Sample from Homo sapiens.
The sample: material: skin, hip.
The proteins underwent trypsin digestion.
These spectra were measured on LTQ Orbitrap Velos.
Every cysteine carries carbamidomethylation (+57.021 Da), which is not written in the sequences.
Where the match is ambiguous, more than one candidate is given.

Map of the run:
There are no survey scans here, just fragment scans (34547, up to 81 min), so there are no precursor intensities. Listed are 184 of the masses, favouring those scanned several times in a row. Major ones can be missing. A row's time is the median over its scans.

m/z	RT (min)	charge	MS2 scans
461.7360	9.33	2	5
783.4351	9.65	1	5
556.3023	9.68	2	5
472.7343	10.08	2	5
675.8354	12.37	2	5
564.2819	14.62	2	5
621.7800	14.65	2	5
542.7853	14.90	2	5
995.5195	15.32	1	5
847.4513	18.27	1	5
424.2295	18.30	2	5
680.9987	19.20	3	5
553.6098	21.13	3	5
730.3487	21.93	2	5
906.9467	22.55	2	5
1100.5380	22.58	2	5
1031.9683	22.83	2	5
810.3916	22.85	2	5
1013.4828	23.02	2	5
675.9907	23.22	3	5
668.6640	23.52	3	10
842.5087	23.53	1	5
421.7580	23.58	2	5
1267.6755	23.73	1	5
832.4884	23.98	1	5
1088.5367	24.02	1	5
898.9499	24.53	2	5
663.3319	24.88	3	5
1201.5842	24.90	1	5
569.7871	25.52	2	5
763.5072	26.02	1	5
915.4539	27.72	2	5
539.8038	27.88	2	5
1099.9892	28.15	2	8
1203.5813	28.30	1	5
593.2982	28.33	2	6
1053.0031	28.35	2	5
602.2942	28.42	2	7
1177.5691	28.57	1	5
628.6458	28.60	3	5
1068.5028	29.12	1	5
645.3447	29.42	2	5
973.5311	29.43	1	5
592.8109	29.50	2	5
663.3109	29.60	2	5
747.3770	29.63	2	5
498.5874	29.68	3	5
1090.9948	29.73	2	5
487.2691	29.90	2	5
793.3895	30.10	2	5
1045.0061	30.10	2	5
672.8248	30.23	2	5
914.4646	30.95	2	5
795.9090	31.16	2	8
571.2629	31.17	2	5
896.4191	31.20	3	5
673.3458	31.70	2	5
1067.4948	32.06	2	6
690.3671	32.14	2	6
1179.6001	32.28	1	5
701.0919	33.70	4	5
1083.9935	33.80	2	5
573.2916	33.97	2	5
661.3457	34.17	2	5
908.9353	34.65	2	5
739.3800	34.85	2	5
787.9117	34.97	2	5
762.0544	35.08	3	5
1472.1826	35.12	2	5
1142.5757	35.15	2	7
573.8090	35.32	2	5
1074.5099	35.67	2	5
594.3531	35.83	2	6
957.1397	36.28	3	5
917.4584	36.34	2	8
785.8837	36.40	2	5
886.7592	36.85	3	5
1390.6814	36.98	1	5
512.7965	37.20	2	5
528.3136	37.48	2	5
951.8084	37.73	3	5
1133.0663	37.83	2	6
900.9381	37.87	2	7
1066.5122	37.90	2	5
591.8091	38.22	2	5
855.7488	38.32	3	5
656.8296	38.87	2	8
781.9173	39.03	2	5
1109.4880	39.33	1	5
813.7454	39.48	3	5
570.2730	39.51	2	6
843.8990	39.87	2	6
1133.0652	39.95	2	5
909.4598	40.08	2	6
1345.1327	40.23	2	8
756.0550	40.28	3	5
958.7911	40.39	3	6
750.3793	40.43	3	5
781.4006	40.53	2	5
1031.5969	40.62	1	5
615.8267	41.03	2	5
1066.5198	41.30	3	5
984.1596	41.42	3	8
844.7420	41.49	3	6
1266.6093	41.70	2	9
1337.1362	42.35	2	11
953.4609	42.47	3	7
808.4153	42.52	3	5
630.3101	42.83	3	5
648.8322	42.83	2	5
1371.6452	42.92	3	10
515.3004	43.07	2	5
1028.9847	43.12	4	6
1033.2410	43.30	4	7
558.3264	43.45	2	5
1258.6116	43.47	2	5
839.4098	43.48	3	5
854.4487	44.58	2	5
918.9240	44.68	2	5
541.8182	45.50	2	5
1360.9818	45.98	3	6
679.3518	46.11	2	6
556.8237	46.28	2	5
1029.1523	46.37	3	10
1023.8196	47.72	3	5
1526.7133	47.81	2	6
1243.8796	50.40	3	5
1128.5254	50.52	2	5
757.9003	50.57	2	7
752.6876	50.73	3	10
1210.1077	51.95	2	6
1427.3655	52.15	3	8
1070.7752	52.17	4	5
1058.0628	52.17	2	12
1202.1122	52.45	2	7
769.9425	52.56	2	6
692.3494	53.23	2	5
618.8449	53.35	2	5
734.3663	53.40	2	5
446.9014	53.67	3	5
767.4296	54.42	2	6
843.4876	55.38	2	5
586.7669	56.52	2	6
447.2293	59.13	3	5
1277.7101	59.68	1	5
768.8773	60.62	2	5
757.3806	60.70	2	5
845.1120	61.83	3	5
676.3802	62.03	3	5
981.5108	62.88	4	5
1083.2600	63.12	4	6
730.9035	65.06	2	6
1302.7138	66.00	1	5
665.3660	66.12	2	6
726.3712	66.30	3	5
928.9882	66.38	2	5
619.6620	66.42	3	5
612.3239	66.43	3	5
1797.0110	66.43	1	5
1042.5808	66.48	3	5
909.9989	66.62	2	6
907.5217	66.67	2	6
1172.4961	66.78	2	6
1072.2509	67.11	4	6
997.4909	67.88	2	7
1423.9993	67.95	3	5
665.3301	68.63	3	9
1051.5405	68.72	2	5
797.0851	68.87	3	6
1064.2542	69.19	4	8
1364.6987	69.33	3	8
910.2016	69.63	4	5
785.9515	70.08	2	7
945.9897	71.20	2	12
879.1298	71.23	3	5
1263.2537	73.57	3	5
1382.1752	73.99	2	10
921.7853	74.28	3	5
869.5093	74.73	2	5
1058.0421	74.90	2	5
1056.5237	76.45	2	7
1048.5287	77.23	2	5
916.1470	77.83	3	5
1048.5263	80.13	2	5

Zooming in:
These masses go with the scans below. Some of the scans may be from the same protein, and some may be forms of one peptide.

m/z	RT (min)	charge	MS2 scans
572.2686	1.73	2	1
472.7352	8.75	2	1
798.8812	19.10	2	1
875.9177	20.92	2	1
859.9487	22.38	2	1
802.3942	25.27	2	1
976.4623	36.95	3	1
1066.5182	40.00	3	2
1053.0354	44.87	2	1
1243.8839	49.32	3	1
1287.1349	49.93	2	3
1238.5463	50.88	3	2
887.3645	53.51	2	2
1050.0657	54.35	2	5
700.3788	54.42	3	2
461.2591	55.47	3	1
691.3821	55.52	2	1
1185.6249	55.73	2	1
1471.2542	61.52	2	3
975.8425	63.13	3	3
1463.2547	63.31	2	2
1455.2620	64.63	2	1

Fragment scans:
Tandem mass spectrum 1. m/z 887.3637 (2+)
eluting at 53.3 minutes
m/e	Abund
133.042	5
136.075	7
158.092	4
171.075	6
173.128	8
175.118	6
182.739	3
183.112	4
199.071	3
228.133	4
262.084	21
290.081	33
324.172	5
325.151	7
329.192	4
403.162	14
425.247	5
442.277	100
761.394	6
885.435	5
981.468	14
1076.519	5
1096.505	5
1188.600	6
Top hit: CELCDDGYFGDPLGR - confident, 99%
Peaks accounted for: 442.277 is y4; 290.081 is b2; 262.084 is a2; 403.162 is b3; 136.075 is imm Y; 175.118 is y1; 761.394 is y7; 1096.505 is y10; 133.042 is a1; 425.247 is y4-NH3; 158.092 is y1-NH3

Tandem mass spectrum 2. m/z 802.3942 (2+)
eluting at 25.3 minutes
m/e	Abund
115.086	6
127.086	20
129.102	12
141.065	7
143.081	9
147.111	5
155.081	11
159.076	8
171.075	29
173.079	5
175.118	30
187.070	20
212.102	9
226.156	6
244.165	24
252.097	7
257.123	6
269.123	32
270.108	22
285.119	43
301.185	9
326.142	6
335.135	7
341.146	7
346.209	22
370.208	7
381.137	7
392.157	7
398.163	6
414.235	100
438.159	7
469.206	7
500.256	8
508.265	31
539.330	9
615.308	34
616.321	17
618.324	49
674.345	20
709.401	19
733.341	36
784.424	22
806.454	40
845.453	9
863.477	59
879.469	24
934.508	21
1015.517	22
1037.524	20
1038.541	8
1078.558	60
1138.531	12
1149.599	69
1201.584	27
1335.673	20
Top hit: GPNGEAGSAGPP[Oxidation]GPPGLR - likely, 70%
Peaks accounted for: 1149.599 is y13; 1078.558 is y12; 863.477 is y9; 806.454 is y8; 269.123 is b3; 175.118 is y1; 934.508 is y10; 1335.673 is y15; 127.086 is a2; 709.401 is y7; 155.081 is b2; 539.330 is y5; 438.159 is b5-NH3; 469.206 is internal PNGEA; 252.097 is b3-NH3; 398.163 is internal PNGE; 326.142 is b4

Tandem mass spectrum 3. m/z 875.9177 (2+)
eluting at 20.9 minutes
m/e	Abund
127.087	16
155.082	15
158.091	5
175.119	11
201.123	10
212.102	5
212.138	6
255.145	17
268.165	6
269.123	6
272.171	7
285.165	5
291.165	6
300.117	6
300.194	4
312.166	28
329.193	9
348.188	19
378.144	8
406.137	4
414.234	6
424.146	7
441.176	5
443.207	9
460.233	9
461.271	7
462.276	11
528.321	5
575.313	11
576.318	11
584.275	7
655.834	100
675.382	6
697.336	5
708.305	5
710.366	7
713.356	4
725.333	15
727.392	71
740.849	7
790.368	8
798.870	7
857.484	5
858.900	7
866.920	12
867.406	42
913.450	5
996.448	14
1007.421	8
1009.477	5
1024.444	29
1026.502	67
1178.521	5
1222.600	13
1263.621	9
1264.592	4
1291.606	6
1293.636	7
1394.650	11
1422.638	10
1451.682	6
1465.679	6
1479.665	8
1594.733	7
Top hit: GPNGDAGRP[Oxidation]GEPGLMGPR - confident, 99%
Peaks accounted for: 655.834 is y13(2+); 727.392 is y7; 1026.502 is y10; 867.406 is precursor-NH3(2+); 1024.444 is b11; 312.166 is y3-NH3; 255.145 is y2-NH3; 127.087 is a2; 725.333 is b8; 155.082 is b2; 996.448 is a11; 1222.600 is y12-NH3; 866.920 is precursor-H2O(2+); 1394.650 is a15; 175.119 is y1; 1422.638 is b15; 329.193 is y3; 443.207 is y4-NH3; 460.233 is y4; 790.368 is y16-NH3(2+); 1007.421 is b11-NH3; 1479.665 is b16; 710.366 is y7-NH3; 1293.636 is y13-NH3; 272.171 is y2; 424.146 is b5-NH3; 1291.606 is b14; 300.117 is internal P[Oxidation]GE; 268.165 is internal PGL; 1465.679 is y15-NH3; 269.123 is b3; 708.305 is b8-NH3; 285.165 is internal AGR; 158.091 is y1-NH3; 913.450 is y9; 441.176 is b5; 212.102 is internal PN; 697.336 is a8; 1178.521 is b13; 1009.477 is y10-NH3

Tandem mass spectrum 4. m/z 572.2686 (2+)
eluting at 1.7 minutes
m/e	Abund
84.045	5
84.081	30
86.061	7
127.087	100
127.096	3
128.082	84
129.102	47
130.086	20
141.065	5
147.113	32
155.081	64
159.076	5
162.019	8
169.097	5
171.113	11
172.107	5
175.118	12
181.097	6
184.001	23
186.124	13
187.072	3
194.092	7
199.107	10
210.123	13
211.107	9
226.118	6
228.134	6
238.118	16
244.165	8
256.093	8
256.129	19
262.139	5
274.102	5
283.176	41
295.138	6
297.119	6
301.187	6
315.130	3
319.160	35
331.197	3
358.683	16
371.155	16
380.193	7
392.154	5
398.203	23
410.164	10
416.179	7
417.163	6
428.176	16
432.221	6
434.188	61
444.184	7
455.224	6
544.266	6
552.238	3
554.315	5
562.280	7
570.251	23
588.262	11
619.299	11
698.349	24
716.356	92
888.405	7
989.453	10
Top hit: GPTGDPGKN[Deamidated]GDK - confident, 99%
Peaks accounted for: 127.087 is a2; 716.356 is y7; 155.081 is b2; 434.188 is y4; 129.102 is y1-H2O; 283.176 is internal PGK; 319.160 is y3; 147.113 is y1; 84.081 is imm K-NH3; 698.349 is y7-H2O; 398.203 is internal DPGK; 570.251 is internal PGKN[Deamidated]GD; 130.086 is y1-NH3; 256.129 is b3; 371.155 is internal PTGD; 428.176 is b5; 238.118 is b3-H2O; 358.683 is y7(2+); 186.124 is internal GK; 619.299 is y6; 171.113 is internal PT-CO; 199.107 is internal PT; 989.453 is y10; 410.164 is b5-H2O; 256.093 is internal TGD-H2O; 562.280 is y5; 888.405 is y9; 416.179 is y4-H2O; 455.224 is internal PGKN[Deamidated]G; 295.138 is b4-H2O; 181.097 is internal PT-H2O; 544.266 is y5-H2O; 228.134 is a3; 417.163 is y4-NH3; 141.065 is internal TG-H2O; 274.102 is internal TGD; 262.139 is y2; 159.076 is internal TG

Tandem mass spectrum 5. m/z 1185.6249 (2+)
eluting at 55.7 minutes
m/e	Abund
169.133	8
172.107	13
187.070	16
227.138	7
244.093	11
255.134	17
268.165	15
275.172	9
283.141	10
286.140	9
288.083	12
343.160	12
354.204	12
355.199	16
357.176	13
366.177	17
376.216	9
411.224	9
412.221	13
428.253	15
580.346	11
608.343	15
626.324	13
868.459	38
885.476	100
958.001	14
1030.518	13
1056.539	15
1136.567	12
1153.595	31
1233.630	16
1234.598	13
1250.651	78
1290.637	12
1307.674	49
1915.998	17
Top hit: GEVGLPGLSGPVGPPGNPGANGLTGAK - probable, 90%
Peaks accounted for: 885.476 is y10; 1250.651 is y14; 1307.674 is y15; 868.459 is y10-NH3; 1153.595 is y13; 366.177 is internal PPGN; 1233.630 is y14-NH3; 355.199 is internal PGLS; 187.070 is b2; 268.165 is internal GLP; 1056.539 is y12; 958.001 is y22(2+); 412.221 is internal PGLSG; 1136.567 is y13-NH3; 1290.637 is y15-NH3; 343.160 is b4; 376.216 is y4; 275.172 is y3; 286.140 is b3

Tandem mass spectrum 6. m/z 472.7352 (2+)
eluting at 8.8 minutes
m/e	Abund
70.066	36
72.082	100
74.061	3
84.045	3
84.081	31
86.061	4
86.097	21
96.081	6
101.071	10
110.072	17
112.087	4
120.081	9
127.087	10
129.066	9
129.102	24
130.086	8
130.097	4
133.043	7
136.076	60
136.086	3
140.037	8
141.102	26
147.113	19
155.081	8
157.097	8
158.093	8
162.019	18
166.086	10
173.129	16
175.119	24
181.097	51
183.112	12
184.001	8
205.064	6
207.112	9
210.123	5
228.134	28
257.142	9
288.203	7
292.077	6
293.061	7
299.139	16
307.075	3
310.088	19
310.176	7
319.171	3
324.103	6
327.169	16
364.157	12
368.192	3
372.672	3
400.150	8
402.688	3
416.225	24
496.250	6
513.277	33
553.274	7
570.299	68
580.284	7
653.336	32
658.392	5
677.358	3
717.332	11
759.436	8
Top hit: AGVM[Oxidation]GPPGSR - confident, 99%
Peaks accounted for: 72.082 is imm V; 570.299 is y6; 70.066 is imm P; 513.277 is y5; 653.336 is y7-CH4SO; 228.134 is b3; 416.225 is y4; 175.119 is y1; 717.332 is y7; 101.071 is a2; 129.066 is b2; 257.142 is y5(2+); 158.093 is y1-NH3; 553.274 is y6-NH3; 496.250 is y5-NH3; 210.123 is b3-H2O; 112.087 is imm R-NH3; 319.171 is y3; 368.192 is b5-CH4SO

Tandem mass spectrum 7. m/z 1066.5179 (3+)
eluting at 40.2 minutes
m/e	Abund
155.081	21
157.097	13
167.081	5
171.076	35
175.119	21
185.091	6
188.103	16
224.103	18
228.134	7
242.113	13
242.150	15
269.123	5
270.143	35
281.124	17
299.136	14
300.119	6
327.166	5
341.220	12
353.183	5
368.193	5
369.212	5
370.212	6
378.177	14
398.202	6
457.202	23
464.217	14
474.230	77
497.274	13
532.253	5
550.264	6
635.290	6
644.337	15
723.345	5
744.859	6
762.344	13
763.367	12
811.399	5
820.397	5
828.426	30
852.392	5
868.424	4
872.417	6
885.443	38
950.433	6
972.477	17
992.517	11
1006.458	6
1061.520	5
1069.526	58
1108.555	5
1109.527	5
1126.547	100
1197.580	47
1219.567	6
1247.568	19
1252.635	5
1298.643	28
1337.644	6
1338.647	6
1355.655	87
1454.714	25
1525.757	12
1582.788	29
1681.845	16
Top hit: GPSGPPGPDGNKGEP[Oxidation]GVVGAVGTAGPSGPSGLP[Oxidation]GER - likely, 70%
Peaks accounted for: 1126.547 is y12; 1355.655 is y15; 474.230 is y4; 1069.526 is y11; 1197.580 is y13; 885.443 is y9; 171.076 is internal P[Oxidation]G; 270.143 is internal P[Oxidation]GV; 828.426 is y8; 1582.788 is y18; 1298.643 is y14; 1454.714 is y16; 457.202 is y4-NH3; 175.119 is y1; 155.081 is b2; 1247.568 is b14; 224.103 is b3-H2O; 972.477 is y10; 281.124 is b4-H2O; 1681.845 is y19; 644.337 is y6; 464.217 is internal PPGPD; 299.136 is b4; 378.177 is b5-H2O; 497.274 is internal P[Oxidation]GVVGA; 762.344 is b9; 242.113 is b3; 157.097 is internal GV; 1525.757 is y17; 228.134 is internal VGA; 300.119 is internal GEP[Oxidation]; 1219.567 is a14; 1338.647 is y15-NH3; 1337.644 is y15-H2O; 872.417 is b20(2+); 550.264 is b7; 185.091 is internal PS; 369.212 is internal P[Oxidation]GVV; 1109.527 is y12-NH3; 811.399 is y8-NH3; 167.081 is internal PS-H2O; 327.166 is internal TAGP; 532.253 is b7-H2O; 1108.555 is y12-H2O; 868.424 is y9-NH3

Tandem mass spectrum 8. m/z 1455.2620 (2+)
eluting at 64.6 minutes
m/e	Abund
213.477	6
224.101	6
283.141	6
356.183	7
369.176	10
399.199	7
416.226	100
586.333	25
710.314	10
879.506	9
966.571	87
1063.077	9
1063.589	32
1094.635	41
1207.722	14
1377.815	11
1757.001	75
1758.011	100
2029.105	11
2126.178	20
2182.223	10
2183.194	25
Top hit: GPSGEAGTAGPP[Oxidation]GTPGPQGLLGAPGILGLPGSR - unlikely, 35%
Peaks accounted for: 1758.011 is y19 iso1; 416.226 is y4; 966.571 is y10; 1757.001 is y19; 1094.635 is y12; 586.333 is y6; 1207.722 is y13; 1377.815 is y15; 2182.223 is y24; 710.314 is b9-H2O; 369.176 is internal PP[Oxidation]GT; 1063.077 is y23(2+); 399.199 is y4-NH3; 283.141 is internal GPQ; 224.101 is b3-H2O

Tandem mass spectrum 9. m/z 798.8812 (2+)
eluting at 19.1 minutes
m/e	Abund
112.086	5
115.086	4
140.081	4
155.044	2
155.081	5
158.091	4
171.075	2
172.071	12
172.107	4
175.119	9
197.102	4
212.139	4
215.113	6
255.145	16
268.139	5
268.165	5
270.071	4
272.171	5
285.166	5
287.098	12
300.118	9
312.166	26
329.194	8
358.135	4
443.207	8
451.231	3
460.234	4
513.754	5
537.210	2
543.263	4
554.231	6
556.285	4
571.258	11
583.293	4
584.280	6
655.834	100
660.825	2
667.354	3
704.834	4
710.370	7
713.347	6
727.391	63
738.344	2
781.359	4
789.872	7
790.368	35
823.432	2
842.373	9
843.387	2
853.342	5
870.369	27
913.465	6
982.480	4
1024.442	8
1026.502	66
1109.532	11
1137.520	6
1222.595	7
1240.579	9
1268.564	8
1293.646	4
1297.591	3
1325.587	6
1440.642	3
Compared with scan 3, this peptide measures about 154.07 Da lighter. The peaks in common include scan 3's y1, y2, y3, y4, y7, y10 and y13(2+). Shifted by that mass: that scan's b5 to 287.098 (b3 here), b8 to 571.258 (b6 here), b11 to 870.369 (b9 here), b13 to 1024.442 (b11 here), b14 to 1137.520 (b12 here).
Top hit: NGDAGRP[Oxidation]GEPGLMGPR - probable, 95%
Peaks accounted for: 655.834 is y13(2+); 1026.502 is y10; 727.391 is y7; 790.368 is precursor-NH3(2+); 870.369 is b9; 312.166 is y3-NH3; 255.145 is y2-NH3; 287.098 is b3; 172.071 is b2; 1109.532 is a12; 571.258 is b6; 1240.579 is a13; 300.118 is internal P[Oxidation]GE; 175.119 is y1; 842.373 is a9; 443.207 is y4-NH3; 1268.564 is b13; 329.194 is y3; 1024.442 is b11; 789.872 is precursor-H2O(2+); 710.370 is y7-NH3; 1222.595 is y12-NH3; 713.347 is y14(2+); 1325.587 is b14; 1137.520 is b12; 554.231 is b6-NH3; 853.342 is b9-NH3; 272.171 is y2; 285.166 is internal AGR; 268.165 is internal PGL; 155.081 is internal PG; 513.754 is y10(2+); 112.086 is imm R-NH3; 583.293 is y11-NH3(2+); 270.071 is b3-NH3; 158.091 is y1-NH3; 543.263 is a6; 704.834 is y14-NH3(2+); 460.234 is y4; 358.135 is b4; 556.285 is y5-NH3; 1297.591 is a14; 171.075 is internal P[Oxidation]G; 155.044 is b2-NH3

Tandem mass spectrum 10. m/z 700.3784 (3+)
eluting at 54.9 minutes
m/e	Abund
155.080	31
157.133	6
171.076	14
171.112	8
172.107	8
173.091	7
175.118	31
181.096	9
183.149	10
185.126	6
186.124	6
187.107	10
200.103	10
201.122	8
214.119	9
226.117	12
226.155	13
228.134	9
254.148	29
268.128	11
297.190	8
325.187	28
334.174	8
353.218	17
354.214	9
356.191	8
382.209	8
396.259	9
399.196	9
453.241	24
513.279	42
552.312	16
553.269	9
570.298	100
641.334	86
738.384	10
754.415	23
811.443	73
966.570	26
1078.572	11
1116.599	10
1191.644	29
Top hit: GLPGVAGAVGEP[Oxidation]GPLGIAGPP[Oxidation]GAR - unlikely, 35%
Peaks accounted for: 570.298 is y6; 641.334 is y7; 811.443 is y9; 513.279 is y5; 175.118 is y1; 155.080 is internal PG; 254.148 is internal PGV; 1191.644 is y13; 325.187 is b4; 453.241 is internal PGVAGA; 754.415 is y8; 552.312 is b7; 171.076 is internal P[Oxidation]G; 226.117 is internal AGP; 268.128 is internal P[Oxidation]GP; 200.103 is y4-NH3(2+); 553.269 is y6-NH3; 228.134 is internal GVA; 399.196 is y4-NH3; 297.190 is a4; 382.209 is internal PGVAG; 171.112 is b2; 185.126 is internal IA; 157.133 is internal IA-CO

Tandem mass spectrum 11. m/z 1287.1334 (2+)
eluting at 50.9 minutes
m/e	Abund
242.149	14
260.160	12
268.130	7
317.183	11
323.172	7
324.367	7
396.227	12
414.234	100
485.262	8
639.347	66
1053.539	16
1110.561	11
Top hit: GSDGSVGPVGPAGPIGSAGPP[Oxidation]GFPGAPGP[Oxidation]K - unlikely, 25%; else GSDGSVGPVGPAGPIGSAGPP[Oxidation]GFPGAP[Oxidation]GPK - unlikely, 10%
Same sequence; the site is what is uncertain.
Peaks accounted for (best match): 414.234 is y4; 639.347 is y7; 1053.539 is y11; 242.149 is y2-H2O; 260.160 is y2; 396.227 is y4-H2O; 317.183 is y3; 1110.561 is y12; 323.172 is internal PAGP; 268.130 is internal GPP[Oxidation]

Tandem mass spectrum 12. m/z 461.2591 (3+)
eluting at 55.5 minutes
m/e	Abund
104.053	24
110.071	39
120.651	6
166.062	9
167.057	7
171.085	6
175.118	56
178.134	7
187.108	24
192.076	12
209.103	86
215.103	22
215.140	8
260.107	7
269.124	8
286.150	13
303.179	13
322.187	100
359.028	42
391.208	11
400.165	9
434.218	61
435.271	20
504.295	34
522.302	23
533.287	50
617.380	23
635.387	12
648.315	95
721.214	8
Top hit: AHLLSLVDVMQR - confident, 99%
Peaks accounted for: 322.187 is b3; 648.315 is y5; 209.103 is b2; 434.218 is y3; 175.118 is y1; 533.287 is y4; 110.071 is imm H; 504.295 is b5-H2O; 104.053 is imm M; 187.108 is internal VD-CO; 617.380 is b6-H2O; 522.302 is b5; 215.103 is internal VD; 435.271 is b4; 286.150 is y2-NH3; 303.179 is y2; 635.387 is b6; 260.107 is internal MQ

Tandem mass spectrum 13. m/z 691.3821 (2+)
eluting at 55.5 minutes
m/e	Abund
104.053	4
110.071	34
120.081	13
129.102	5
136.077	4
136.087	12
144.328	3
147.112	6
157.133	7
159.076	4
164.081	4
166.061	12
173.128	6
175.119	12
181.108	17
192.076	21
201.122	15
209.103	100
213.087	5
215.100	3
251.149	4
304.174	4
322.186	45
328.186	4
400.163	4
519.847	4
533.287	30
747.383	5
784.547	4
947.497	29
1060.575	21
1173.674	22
Same neutral mass as scan 12, in a different charge state and at about the same time. Shared peaks include that scan's b2, b3, y1 and y4.
Top hit: AHLLSLVDVMQR - confident, 99%
Peaks accounted for: 209.103 is b2; 322.186 is b3; 110.071 is imm H; 533.287 is y4; 947.497 is y8; 1173.674 is y10; 1060.575 is y9; 181.108 is a2; 201.122 is internal LS; 175.119 is y1; 173.128 is internal LS-CO; 747.383 is y6; 251.149 is internal HL; 304.174 is b3-H2O; 104.053 is imm M; 328.186 is internal LVD

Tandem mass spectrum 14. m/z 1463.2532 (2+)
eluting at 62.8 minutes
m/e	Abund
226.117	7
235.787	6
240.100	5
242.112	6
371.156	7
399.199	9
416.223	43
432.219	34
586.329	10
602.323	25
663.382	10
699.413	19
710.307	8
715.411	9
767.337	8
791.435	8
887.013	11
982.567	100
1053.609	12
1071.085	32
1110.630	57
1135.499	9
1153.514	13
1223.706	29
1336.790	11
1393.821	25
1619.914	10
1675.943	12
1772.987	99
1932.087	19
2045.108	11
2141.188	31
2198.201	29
Top hit: GPSGEAGTAGPP[Oxidation]GTPGPQGLLGAP[Oxidation]GILGLPGSR - unlikely, 35%
Peaks accounted for: 982.567 is y10; 1772.987 is y19; 1110.630 is y12; 416.223 is y4; 1071.085 is y23(2+); 2141.188 is y23; 1223.706 is y13; 2198.201 is y24; 1393.821 is y15; 699.413 is y7; 1153.514 is b14; 1675.943 is y18; 1053.609 is y11; 887.013 is y19(2+); 1336.790 is y14; 586.329 is y6; 1135.499 is b14-H2O; 399.199 is y4-NH3; 710.307 is b9-H2O; 767.337 is b10-H2O; 371.156 is internal PSGE; 226.117 is internal PQ; 242.112 is b3

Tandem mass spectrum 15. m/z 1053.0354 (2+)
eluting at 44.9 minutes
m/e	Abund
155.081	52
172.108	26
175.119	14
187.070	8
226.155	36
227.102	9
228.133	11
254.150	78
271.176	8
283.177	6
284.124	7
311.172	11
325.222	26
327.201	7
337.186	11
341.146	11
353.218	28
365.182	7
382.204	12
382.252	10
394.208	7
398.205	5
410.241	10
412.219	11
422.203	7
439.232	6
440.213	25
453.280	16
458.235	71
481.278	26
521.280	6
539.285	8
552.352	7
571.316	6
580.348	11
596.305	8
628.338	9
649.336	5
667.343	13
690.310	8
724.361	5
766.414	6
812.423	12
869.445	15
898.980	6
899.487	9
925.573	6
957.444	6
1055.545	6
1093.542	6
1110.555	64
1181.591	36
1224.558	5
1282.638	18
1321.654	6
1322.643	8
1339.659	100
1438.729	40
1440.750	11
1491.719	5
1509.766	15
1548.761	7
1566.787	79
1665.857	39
Top hit: GEPGVVGAVGTAGPSGPSGLPGER - confident, 99%
Peaks accounted for: 1339.659 is y15; 1566.787 is y18; 254.150 is internal PGV; 458.235 is y4; 1110.555 is y12; 155.081 is internal PG; 1438.729 is y16; 1665.857 is y19; 1181.591 is y13; 353.218 is internal PGVV; 481.278 is internal PGVVGA; 440.213 is b5; 1282.638 is y14; 1509.766 is y17; 869.445 is y9; 175.119 is y1; 667.343 is b8; 812.423 is y8; 341.146 is b4; 228.133 is internal VGA; 412.219 is a5; 410.241 is internal PGVVG; 227.102 is internal EP; 628.338 is y6; 187.070 is b2; 1322.643 is y15-NH3; 539.285 is b6; 596.305 is b7; 327.201 is internal VVGA; 284.124 is b3; 1548.761 is y18-H2O; 422.203 is b5-H2O; 1321.654 is y15-H2O; 766.414 is b9; 571.316 is y5; 649.336 is b8-H2O

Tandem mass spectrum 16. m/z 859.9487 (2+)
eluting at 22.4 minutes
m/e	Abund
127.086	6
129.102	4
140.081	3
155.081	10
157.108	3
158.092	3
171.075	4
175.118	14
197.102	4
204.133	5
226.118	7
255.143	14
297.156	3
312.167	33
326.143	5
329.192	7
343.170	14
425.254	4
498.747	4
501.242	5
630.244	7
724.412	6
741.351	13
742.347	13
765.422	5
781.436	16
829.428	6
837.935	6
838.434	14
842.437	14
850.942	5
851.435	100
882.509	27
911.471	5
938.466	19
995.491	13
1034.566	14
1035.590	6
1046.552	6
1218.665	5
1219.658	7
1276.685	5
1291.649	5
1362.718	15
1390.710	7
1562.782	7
Top hit: RGETGPSGPVGPAGAVGPR - confident, 99%
Peaks accounted for: 851.435 is precursor-NH3(2+); 312.167 is y3-NH3; 938.466 is b10; 781.436 is y9; 1362.718 is a16; 255.143 is y2-NH3; 175.118 is y1; 343.170 is b3; 1034.566 is y12; 995.491 is b11; 742.347 is b8; 155.081 is internal GP; 1562.782 is y18; 226.118 is internal GPA; 1390.710 is b16; 1219.658 is y14 iso1; 329.192 is y3; 724.412 is y8; 127.086 is internal GP-CO; 850.942 is precursor-H2O(2+); 1218.665 is y14; 1291.649 is b15; 326.143 is b3-NH3; 501.242 is b5; 197.102 is b2-NH3; 158.092 is y1-NH3; 297.156 is internal PAGA; 157.108 is y1-H2O

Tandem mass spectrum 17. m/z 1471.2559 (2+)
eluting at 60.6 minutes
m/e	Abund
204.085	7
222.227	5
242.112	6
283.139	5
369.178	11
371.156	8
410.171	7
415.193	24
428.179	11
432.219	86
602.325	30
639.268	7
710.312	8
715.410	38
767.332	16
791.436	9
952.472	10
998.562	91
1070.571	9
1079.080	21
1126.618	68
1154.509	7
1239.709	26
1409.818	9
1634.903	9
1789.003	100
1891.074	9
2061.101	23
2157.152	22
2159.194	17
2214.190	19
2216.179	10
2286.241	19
Top hit: GPSGEAGTAGPP[Oxidation]GTPGPQGLLGAP[Oxidation]GILGLP[Oxidation]GSR - unlikely, 35%
Peaks accounted for: 1789.003 is y19; 998.562 is y10; 432.219 is y4; 1126.618 is y12; 715.410 is y7; 602.325 is y6; 1239.709 is y13; 415.193 is y4-NH3; 2157.152 is y23; 1079.080 is y23(2+); 2214.190 is y24; 767.332 is b10-H2O; 369.178 is internal PP[Oxidation]GT; 428.179 is b5; 1634.903 is y17; 1409.818 is y15; 1070.571 is y23-NH3(2+); 371.156 is internal PSGE; 710.312 is b9-H2O; 639.268 is b8-H2O; 410.171 is b5-H2O; 242.112 is b3; 283.139 is internal GPQ

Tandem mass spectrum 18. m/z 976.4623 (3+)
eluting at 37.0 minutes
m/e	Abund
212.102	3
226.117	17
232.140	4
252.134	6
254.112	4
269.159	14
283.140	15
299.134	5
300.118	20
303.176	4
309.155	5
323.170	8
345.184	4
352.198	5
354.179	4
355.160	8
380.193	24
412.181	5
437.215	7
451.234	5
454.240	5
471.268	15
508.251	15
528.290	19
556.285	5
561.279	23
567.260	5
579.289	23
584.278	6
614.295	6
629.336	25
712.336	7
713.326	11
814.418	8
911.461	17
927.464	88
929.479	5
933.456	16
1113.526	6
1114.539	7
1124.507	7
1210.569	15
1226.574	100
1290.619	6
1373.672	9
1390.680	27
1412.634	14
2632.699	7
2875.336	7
Top hit: GPPGAAGAPGPQGFQGPAGEP[Oxidation]GEP[Oxidation]GQTGPAGAR - likely, 75%
Peaks accounted for: 1226.574 is y13; 927.464 is y10; 629.336 is y7; 380.193 is b5; 579.289 is b8; 561.279 is b8-H2O; 300.118 is internal GEP[Oxidation]; 528.290 is y6; 226.117 is internal PQ; 283.140 is internal GPQ; 471.268 is y5; 1210.569 is y26(2+); 508.251 is b7; 1412.634 is y15; 323.170 is internal PPGA; 814.418 is y9; 355.160 is internal PAGE; 437.215 is internal PGPQG; 1290.619 is b15; 252.134 is b3; 1113.526 is y12; 299.134 is internal P[Oxidation]GQ; 454.240 is y5-NH3; 309.155 is b4; 451.234 is b6; 352.198 is a5; 354.179 is internal QGPA; 303.176 is y3

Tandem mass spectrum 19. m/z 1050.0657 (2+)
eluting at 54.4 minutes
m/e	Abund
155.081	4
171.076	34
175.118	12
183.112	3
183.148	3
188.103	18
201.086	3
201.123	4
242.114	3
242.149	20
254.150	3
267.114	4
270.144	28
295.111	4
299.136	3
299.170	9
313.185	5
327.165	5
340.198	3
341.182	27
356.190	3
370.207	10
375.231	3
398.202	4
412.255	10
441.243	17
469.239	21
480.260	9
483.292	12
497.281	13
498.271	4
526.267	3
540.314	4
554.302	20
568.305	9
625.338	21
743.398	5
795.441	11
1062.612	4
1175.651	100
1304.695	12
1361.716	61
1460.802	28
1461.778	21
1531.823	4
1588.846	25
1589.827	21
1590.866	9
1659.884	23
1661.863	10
Top hit: GLP[Oxidation]GVAGAVGEP[Oxidation]GPLGIAGPPGAR - likely, 70%
Peaks accounted for: 1175.651 is y13; 1361.716 is b16; 171.076 is internal P[Oxidation]G; 1460.802 is y16; 270.144 is internal P[Oxidation]GV; 341.182 is b4; 1588.846 is y18; 1659.884 is y19; 469.239 is internal P[Oxidation]GVAGA; 625.338 is y7; 554.302 is y6; 242.149 is internal GIA; 497.281 is y5; 1304.695 is b15; 175.118 is y1; 795.441 is b10; 299.170 is internal VAGA; 480.260 is y5-NH3; 568.305 is b7; 313.185 is a4; 1062.612 is y12; 1531.823 is y17; 155.081 is internal GP; 398.202 is internal P[Oxidation]GVAG; 540.314 is a7

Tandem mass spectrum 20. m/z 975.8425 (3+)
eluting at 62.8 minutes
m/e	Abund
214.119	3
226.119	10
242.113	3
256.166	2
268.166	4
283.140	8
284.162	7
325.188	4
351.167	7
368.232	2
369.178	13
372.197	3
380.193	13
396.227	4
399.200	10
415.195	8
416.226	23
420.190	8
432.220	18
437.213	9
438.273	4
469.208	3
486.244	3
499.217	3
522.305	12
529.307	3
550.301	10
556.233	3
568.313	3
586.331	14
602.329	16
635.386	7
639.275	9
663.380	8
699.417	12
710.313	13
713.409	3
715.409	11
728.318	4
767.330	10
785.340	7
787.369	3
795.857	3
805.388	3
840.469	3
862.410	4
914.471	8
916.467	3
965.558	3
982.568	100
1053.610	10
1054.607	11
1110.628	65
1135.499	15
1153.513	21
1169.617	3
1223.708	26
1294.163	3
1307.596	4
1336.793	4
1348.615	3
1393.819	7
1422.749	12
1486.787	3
Top hit: GPSGEAGTAGPP[Oxidation]GTPGPQGLLGAP[Oxidation]GILGLPGSR - likely, 65%
Peaks accounted for: 982.568 is y10; 1110.628 is y12; 1223.708 is y13; 416.226 is y4; 1153.513 is b14; 1135.499 is b14-H2O; 586.331 is y6; 369.178 is internal PP[Oxidation]GT; 380.193 is internal PGPQ; 710.313 is b9-H2O; 699.417 is y7; 1054.607 is y11 iso1; 767.330 is b10-H2O; 1053.610 is y11; 550.301 is internal PGPQGL; 226.119 is internal PQ; 399.200 is y4-NH3; 639.275 is b8-H2O; 437.213 is internal PGPQG; 283.140 is internal GPQ; 1393.819 is y15; 284.162 is internal P[Oxidation]GI; 785.340 is b10; 325.188 is internal GLPG; 1307.596 is b16; 396.227 is internal PQGL; 728.318 is b9; 268.166 is internal GLP; 1336.793 is y14; 965.558 is y10-NH3; 214.119 is a3; 556.233 is b7; 242.113 is b3; 499.217 is b6; 529.307 is y5; 568.313 is y6-H2O

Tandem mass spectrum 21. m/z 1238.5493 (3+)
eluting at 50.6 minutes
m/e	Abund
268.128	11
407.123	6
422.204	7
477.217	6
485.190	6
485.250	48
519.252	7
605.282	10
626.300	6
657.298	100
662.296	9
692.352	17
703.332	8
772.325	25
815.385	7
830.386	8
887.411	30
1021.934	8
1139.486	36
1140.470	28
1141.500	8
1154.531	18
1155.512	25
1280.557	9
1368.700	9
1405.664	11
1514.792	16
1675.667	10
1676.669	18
Top hit: GPQGHQGPAGPP[Oxidation]GPPGP[Oxidation]P[Oxidation]GPPGVSGGGYDFGYDGDFYR - unlikely, 15%; else GPQGHQGPAGP[Oxidation]PGPPGPP[Oxidation]GPP[Oxidation]GVSGGGYDFGYDGDFYR - unlikely, 15%
Same sequence; the site is what is uncertain.
Peaks accounted for (best match): 657.298 is y5; 485.250 is y3; 1139.486 is y9; 887.411 is b10; 772.325 is y6; 1154.531 is b13; 1676.669 is y15 iso1; 1405.664 is b16; 268.128 is internal GPP[Oxidation]; 1675.667 is y15; 605.282 is b6; 662.296 is b7; 1280.557 is y25(2+); 830.386 is b9; 703.332 is b16(2+); 422.204 is internal P[Oxidation]GPPG; 519.252 is internal PP[Oxidation]GPPG; 626.300 is b14(2+); 477.217 is b5

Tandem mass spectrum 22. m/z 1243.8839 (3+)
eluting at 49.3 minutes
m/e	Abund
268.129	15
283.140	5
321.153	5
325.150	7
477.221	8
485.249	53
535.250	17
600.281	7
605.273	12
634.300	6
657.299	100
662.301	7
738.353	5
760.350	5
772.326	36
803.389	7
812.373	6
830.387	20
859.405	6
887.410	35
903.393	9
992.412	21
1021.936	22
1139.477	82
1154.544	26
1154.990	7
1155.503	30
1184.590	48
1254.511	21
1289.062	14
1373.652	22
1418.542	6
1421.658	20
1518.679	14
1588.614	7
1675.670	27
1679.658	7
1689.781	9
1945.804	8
Top hit: GPQGHQGPAGP[Oxidation]PGP[Oxidation]PGPP[Oxidation]GPP[Oxidation]GVSGGGYDFGYDGDFYR - unlikely, 25%; else GPQGHQGPAGPP[Oxidation]GP[Oxidation]PGPP[Oxidation]GP[Oxidation]PGVSGGGYDFGYDGDFYR - unlikely, 25%; else GPQGHQGPAGP[Oxidation]PGPP[Oxidation]GPP[Oxidation]GP[Oxidation]PGVSGGGYDFGYDGDFYR - unlikely, 15%
Same sequence; the site is what is uncertain.
Peaks accounted for (best match): 657.299 is y5; 1139.477 is y9; 485.249 is y3; 772.326 is y6; 887.410 is b10; 1675.670 is y15; 1154.544 is b13; 1254.511 is y10; 992.412 is y8; 1421.658 is b16; 830.387 is b9; 535.250 is internal P[Oxidation]PGP[Oxidation]PG; 268.129 is internal GP[Oxidation]P; 605.273 is b6; 477.221 is b5; 1154.990 is y22(2+); 325.150 is internal GP[Oxidation]PG; 662.301 is b7; 1588.614 is y14; 600.281 is y4; 634.300 is b14(2+); 812.373 is b9-H2O; 321.153 is y2-NH3; 283.140 is b3

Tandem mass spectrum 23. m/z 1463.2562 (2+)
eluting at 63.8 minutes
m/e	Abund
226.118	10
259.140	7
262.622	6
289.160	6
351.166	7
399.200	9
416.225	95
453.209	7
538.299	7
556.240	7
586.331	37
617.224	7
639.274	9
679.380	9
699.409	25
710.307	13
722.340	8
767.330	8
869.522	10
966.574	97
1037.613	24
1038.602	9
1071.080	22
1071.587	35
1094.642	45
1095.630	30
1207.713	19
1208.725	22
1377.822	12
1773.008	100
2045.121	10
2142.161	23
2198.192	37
Top hit: GPSGEAGTAGPP[Oxidation]GTP[Oxidation]GPQGLLGAPGILGLPGSR - unlikely, 35%
Peaks accounted for: 1773.008 is y19; 966.574 is y10; 416.225 is y4; 1094.642 is y12; 2198.192 is y24; 586.331 is y6; 1071.587 is y23(2+) iso1; 699.409 is y7; 1037.613 is y11; 1208.725 is y13 iso1; 1071.080 is y23(2+); 1207.713 is y13; 710.307 is b9-H2O; 1377.822 is y15; 869.522 is y9; 226.118 is internal PQ; 399.200 is y4-NH3; 639.274 is b8-H2O; 767.330 is b10-H2O; 556.240 is b7; 453.209 is internal P[Oxidation]GPQG

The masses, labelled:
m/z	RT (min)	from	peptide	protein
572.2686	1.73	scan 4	GPTGDPGKN[Deamidated]GDK	COL1A2
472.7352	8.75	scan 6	AGVM[Oxidation]GPPGSR	COL1A2
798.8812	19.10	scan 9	NGDAGRP[Oxidation]GEPGLMGPR	COL1A2
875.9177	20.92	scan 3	GPNGDAGRP[Oxidation]GEPGLMGPR	COL1A2
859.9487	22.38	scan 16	RGETGPSGPVGPAGAVGPR	COL1A2
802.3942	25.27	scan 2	GPNGEAGSAGPP[Oxidation]GPPGLR (uncertain)	COL1A2, if the peptide is right
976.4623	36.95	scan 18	GPPGAAGAPGPQGFQGPAGEP[Oxidation]GEP[Oxidation]GQTGPAGAR (uncertain)	COL1A2, if the peptide is right
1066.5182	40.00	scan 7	GPSGPPGPDGNKGEP[Oxidation]GVVGAVGTAGPSGPSGLP[Oxidation]GER (uncertain)	COL1A2, if the peptide is right
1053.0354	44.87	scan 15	GEPGVVGAVGTAGPSGPSGLPGER	COL1A2
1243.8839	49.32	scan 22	GPQGHQGPAGP[Oxidation]PGP[Oxidation]PGPP[Oxidation]GPP[Oxidation]GVSGGGYDFGYDGDFYR (only a guess)	COL1A2, if the peptide is right
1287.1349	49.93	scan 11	GSDGSVGPVGPAGPIGSAGPP[Oxidation]GFPGAPGP[Oxidation]K (only a guess)	COL1A2, if the peptide is right
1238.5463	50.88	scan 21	GPQGHQGPAGPP[Oxidation]GPPGP[Oxidation]P[Oxidation]GPPGVSGGGYDFGYDGDFYR (only a guess)	COL1A2, if the peptide is right
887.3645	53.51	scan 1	CELCDDGYFGDPLGR	LAMC1
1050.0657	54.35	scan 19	GLP[Oxidation]GVAGAVGEP[Oxidation]GPLGIAGPPGAR (uncertain)	COL1A2, if the peptide is right
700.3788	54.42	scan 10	GLPGVAGAVGEP[Oxidation]GPLGIAGPP[Oxidation]GAR (only a guess)	COL1A2, if the peptide is right
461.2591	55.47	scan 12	AHLLSLVDVMQR	VWF
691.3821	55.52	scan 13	AHLLSLVDVMQR	VWF
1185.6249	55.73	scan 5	GEVGLPGLSGPVGPPGNPGANGLTGAK	COL1A2
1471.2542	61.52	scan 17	GPSGEAGTAGPP[Oxidation]GTPGPQGLLGAP[Oxidation]GILGLP[Oxidation]GSR (only a guess)	COL1A2, if the peptide is right
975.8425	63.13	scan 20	GPSGEAGTAGPP[Oxidation]GTPGPQGLLGAP[Oxidation]GILGLPGSR (uncertain)	COL1A2, if the peptide is right
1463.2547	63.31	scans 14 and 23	GPSGEAGTAGPP[Oxidation]GTP[Oxidation]GPQGLLGAPGILGLPGSR (only a guess)	COL1A2, if the peptide is right
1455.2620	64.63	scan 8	GPSGEAGTAGPP[Oxidation]GTPGPQGLLGAPGILGLPGSR (only a guess)	COL1A2, if the peptide is right

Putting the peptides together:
- Scans 3, 4, 5, 6, 9, 15 and 16: 7 peptides of Collagen alpha-2(I) chain (COL1A2, P08123). These scans cover residues 283-309, 414-423, 433-450, 499-510, 622-645 and 978-996 of its 1366 residues. Scans 2, 7, 8, 10, 11, 14, 17, 18, 19, 20, 21, 22 and 23 may belong here too.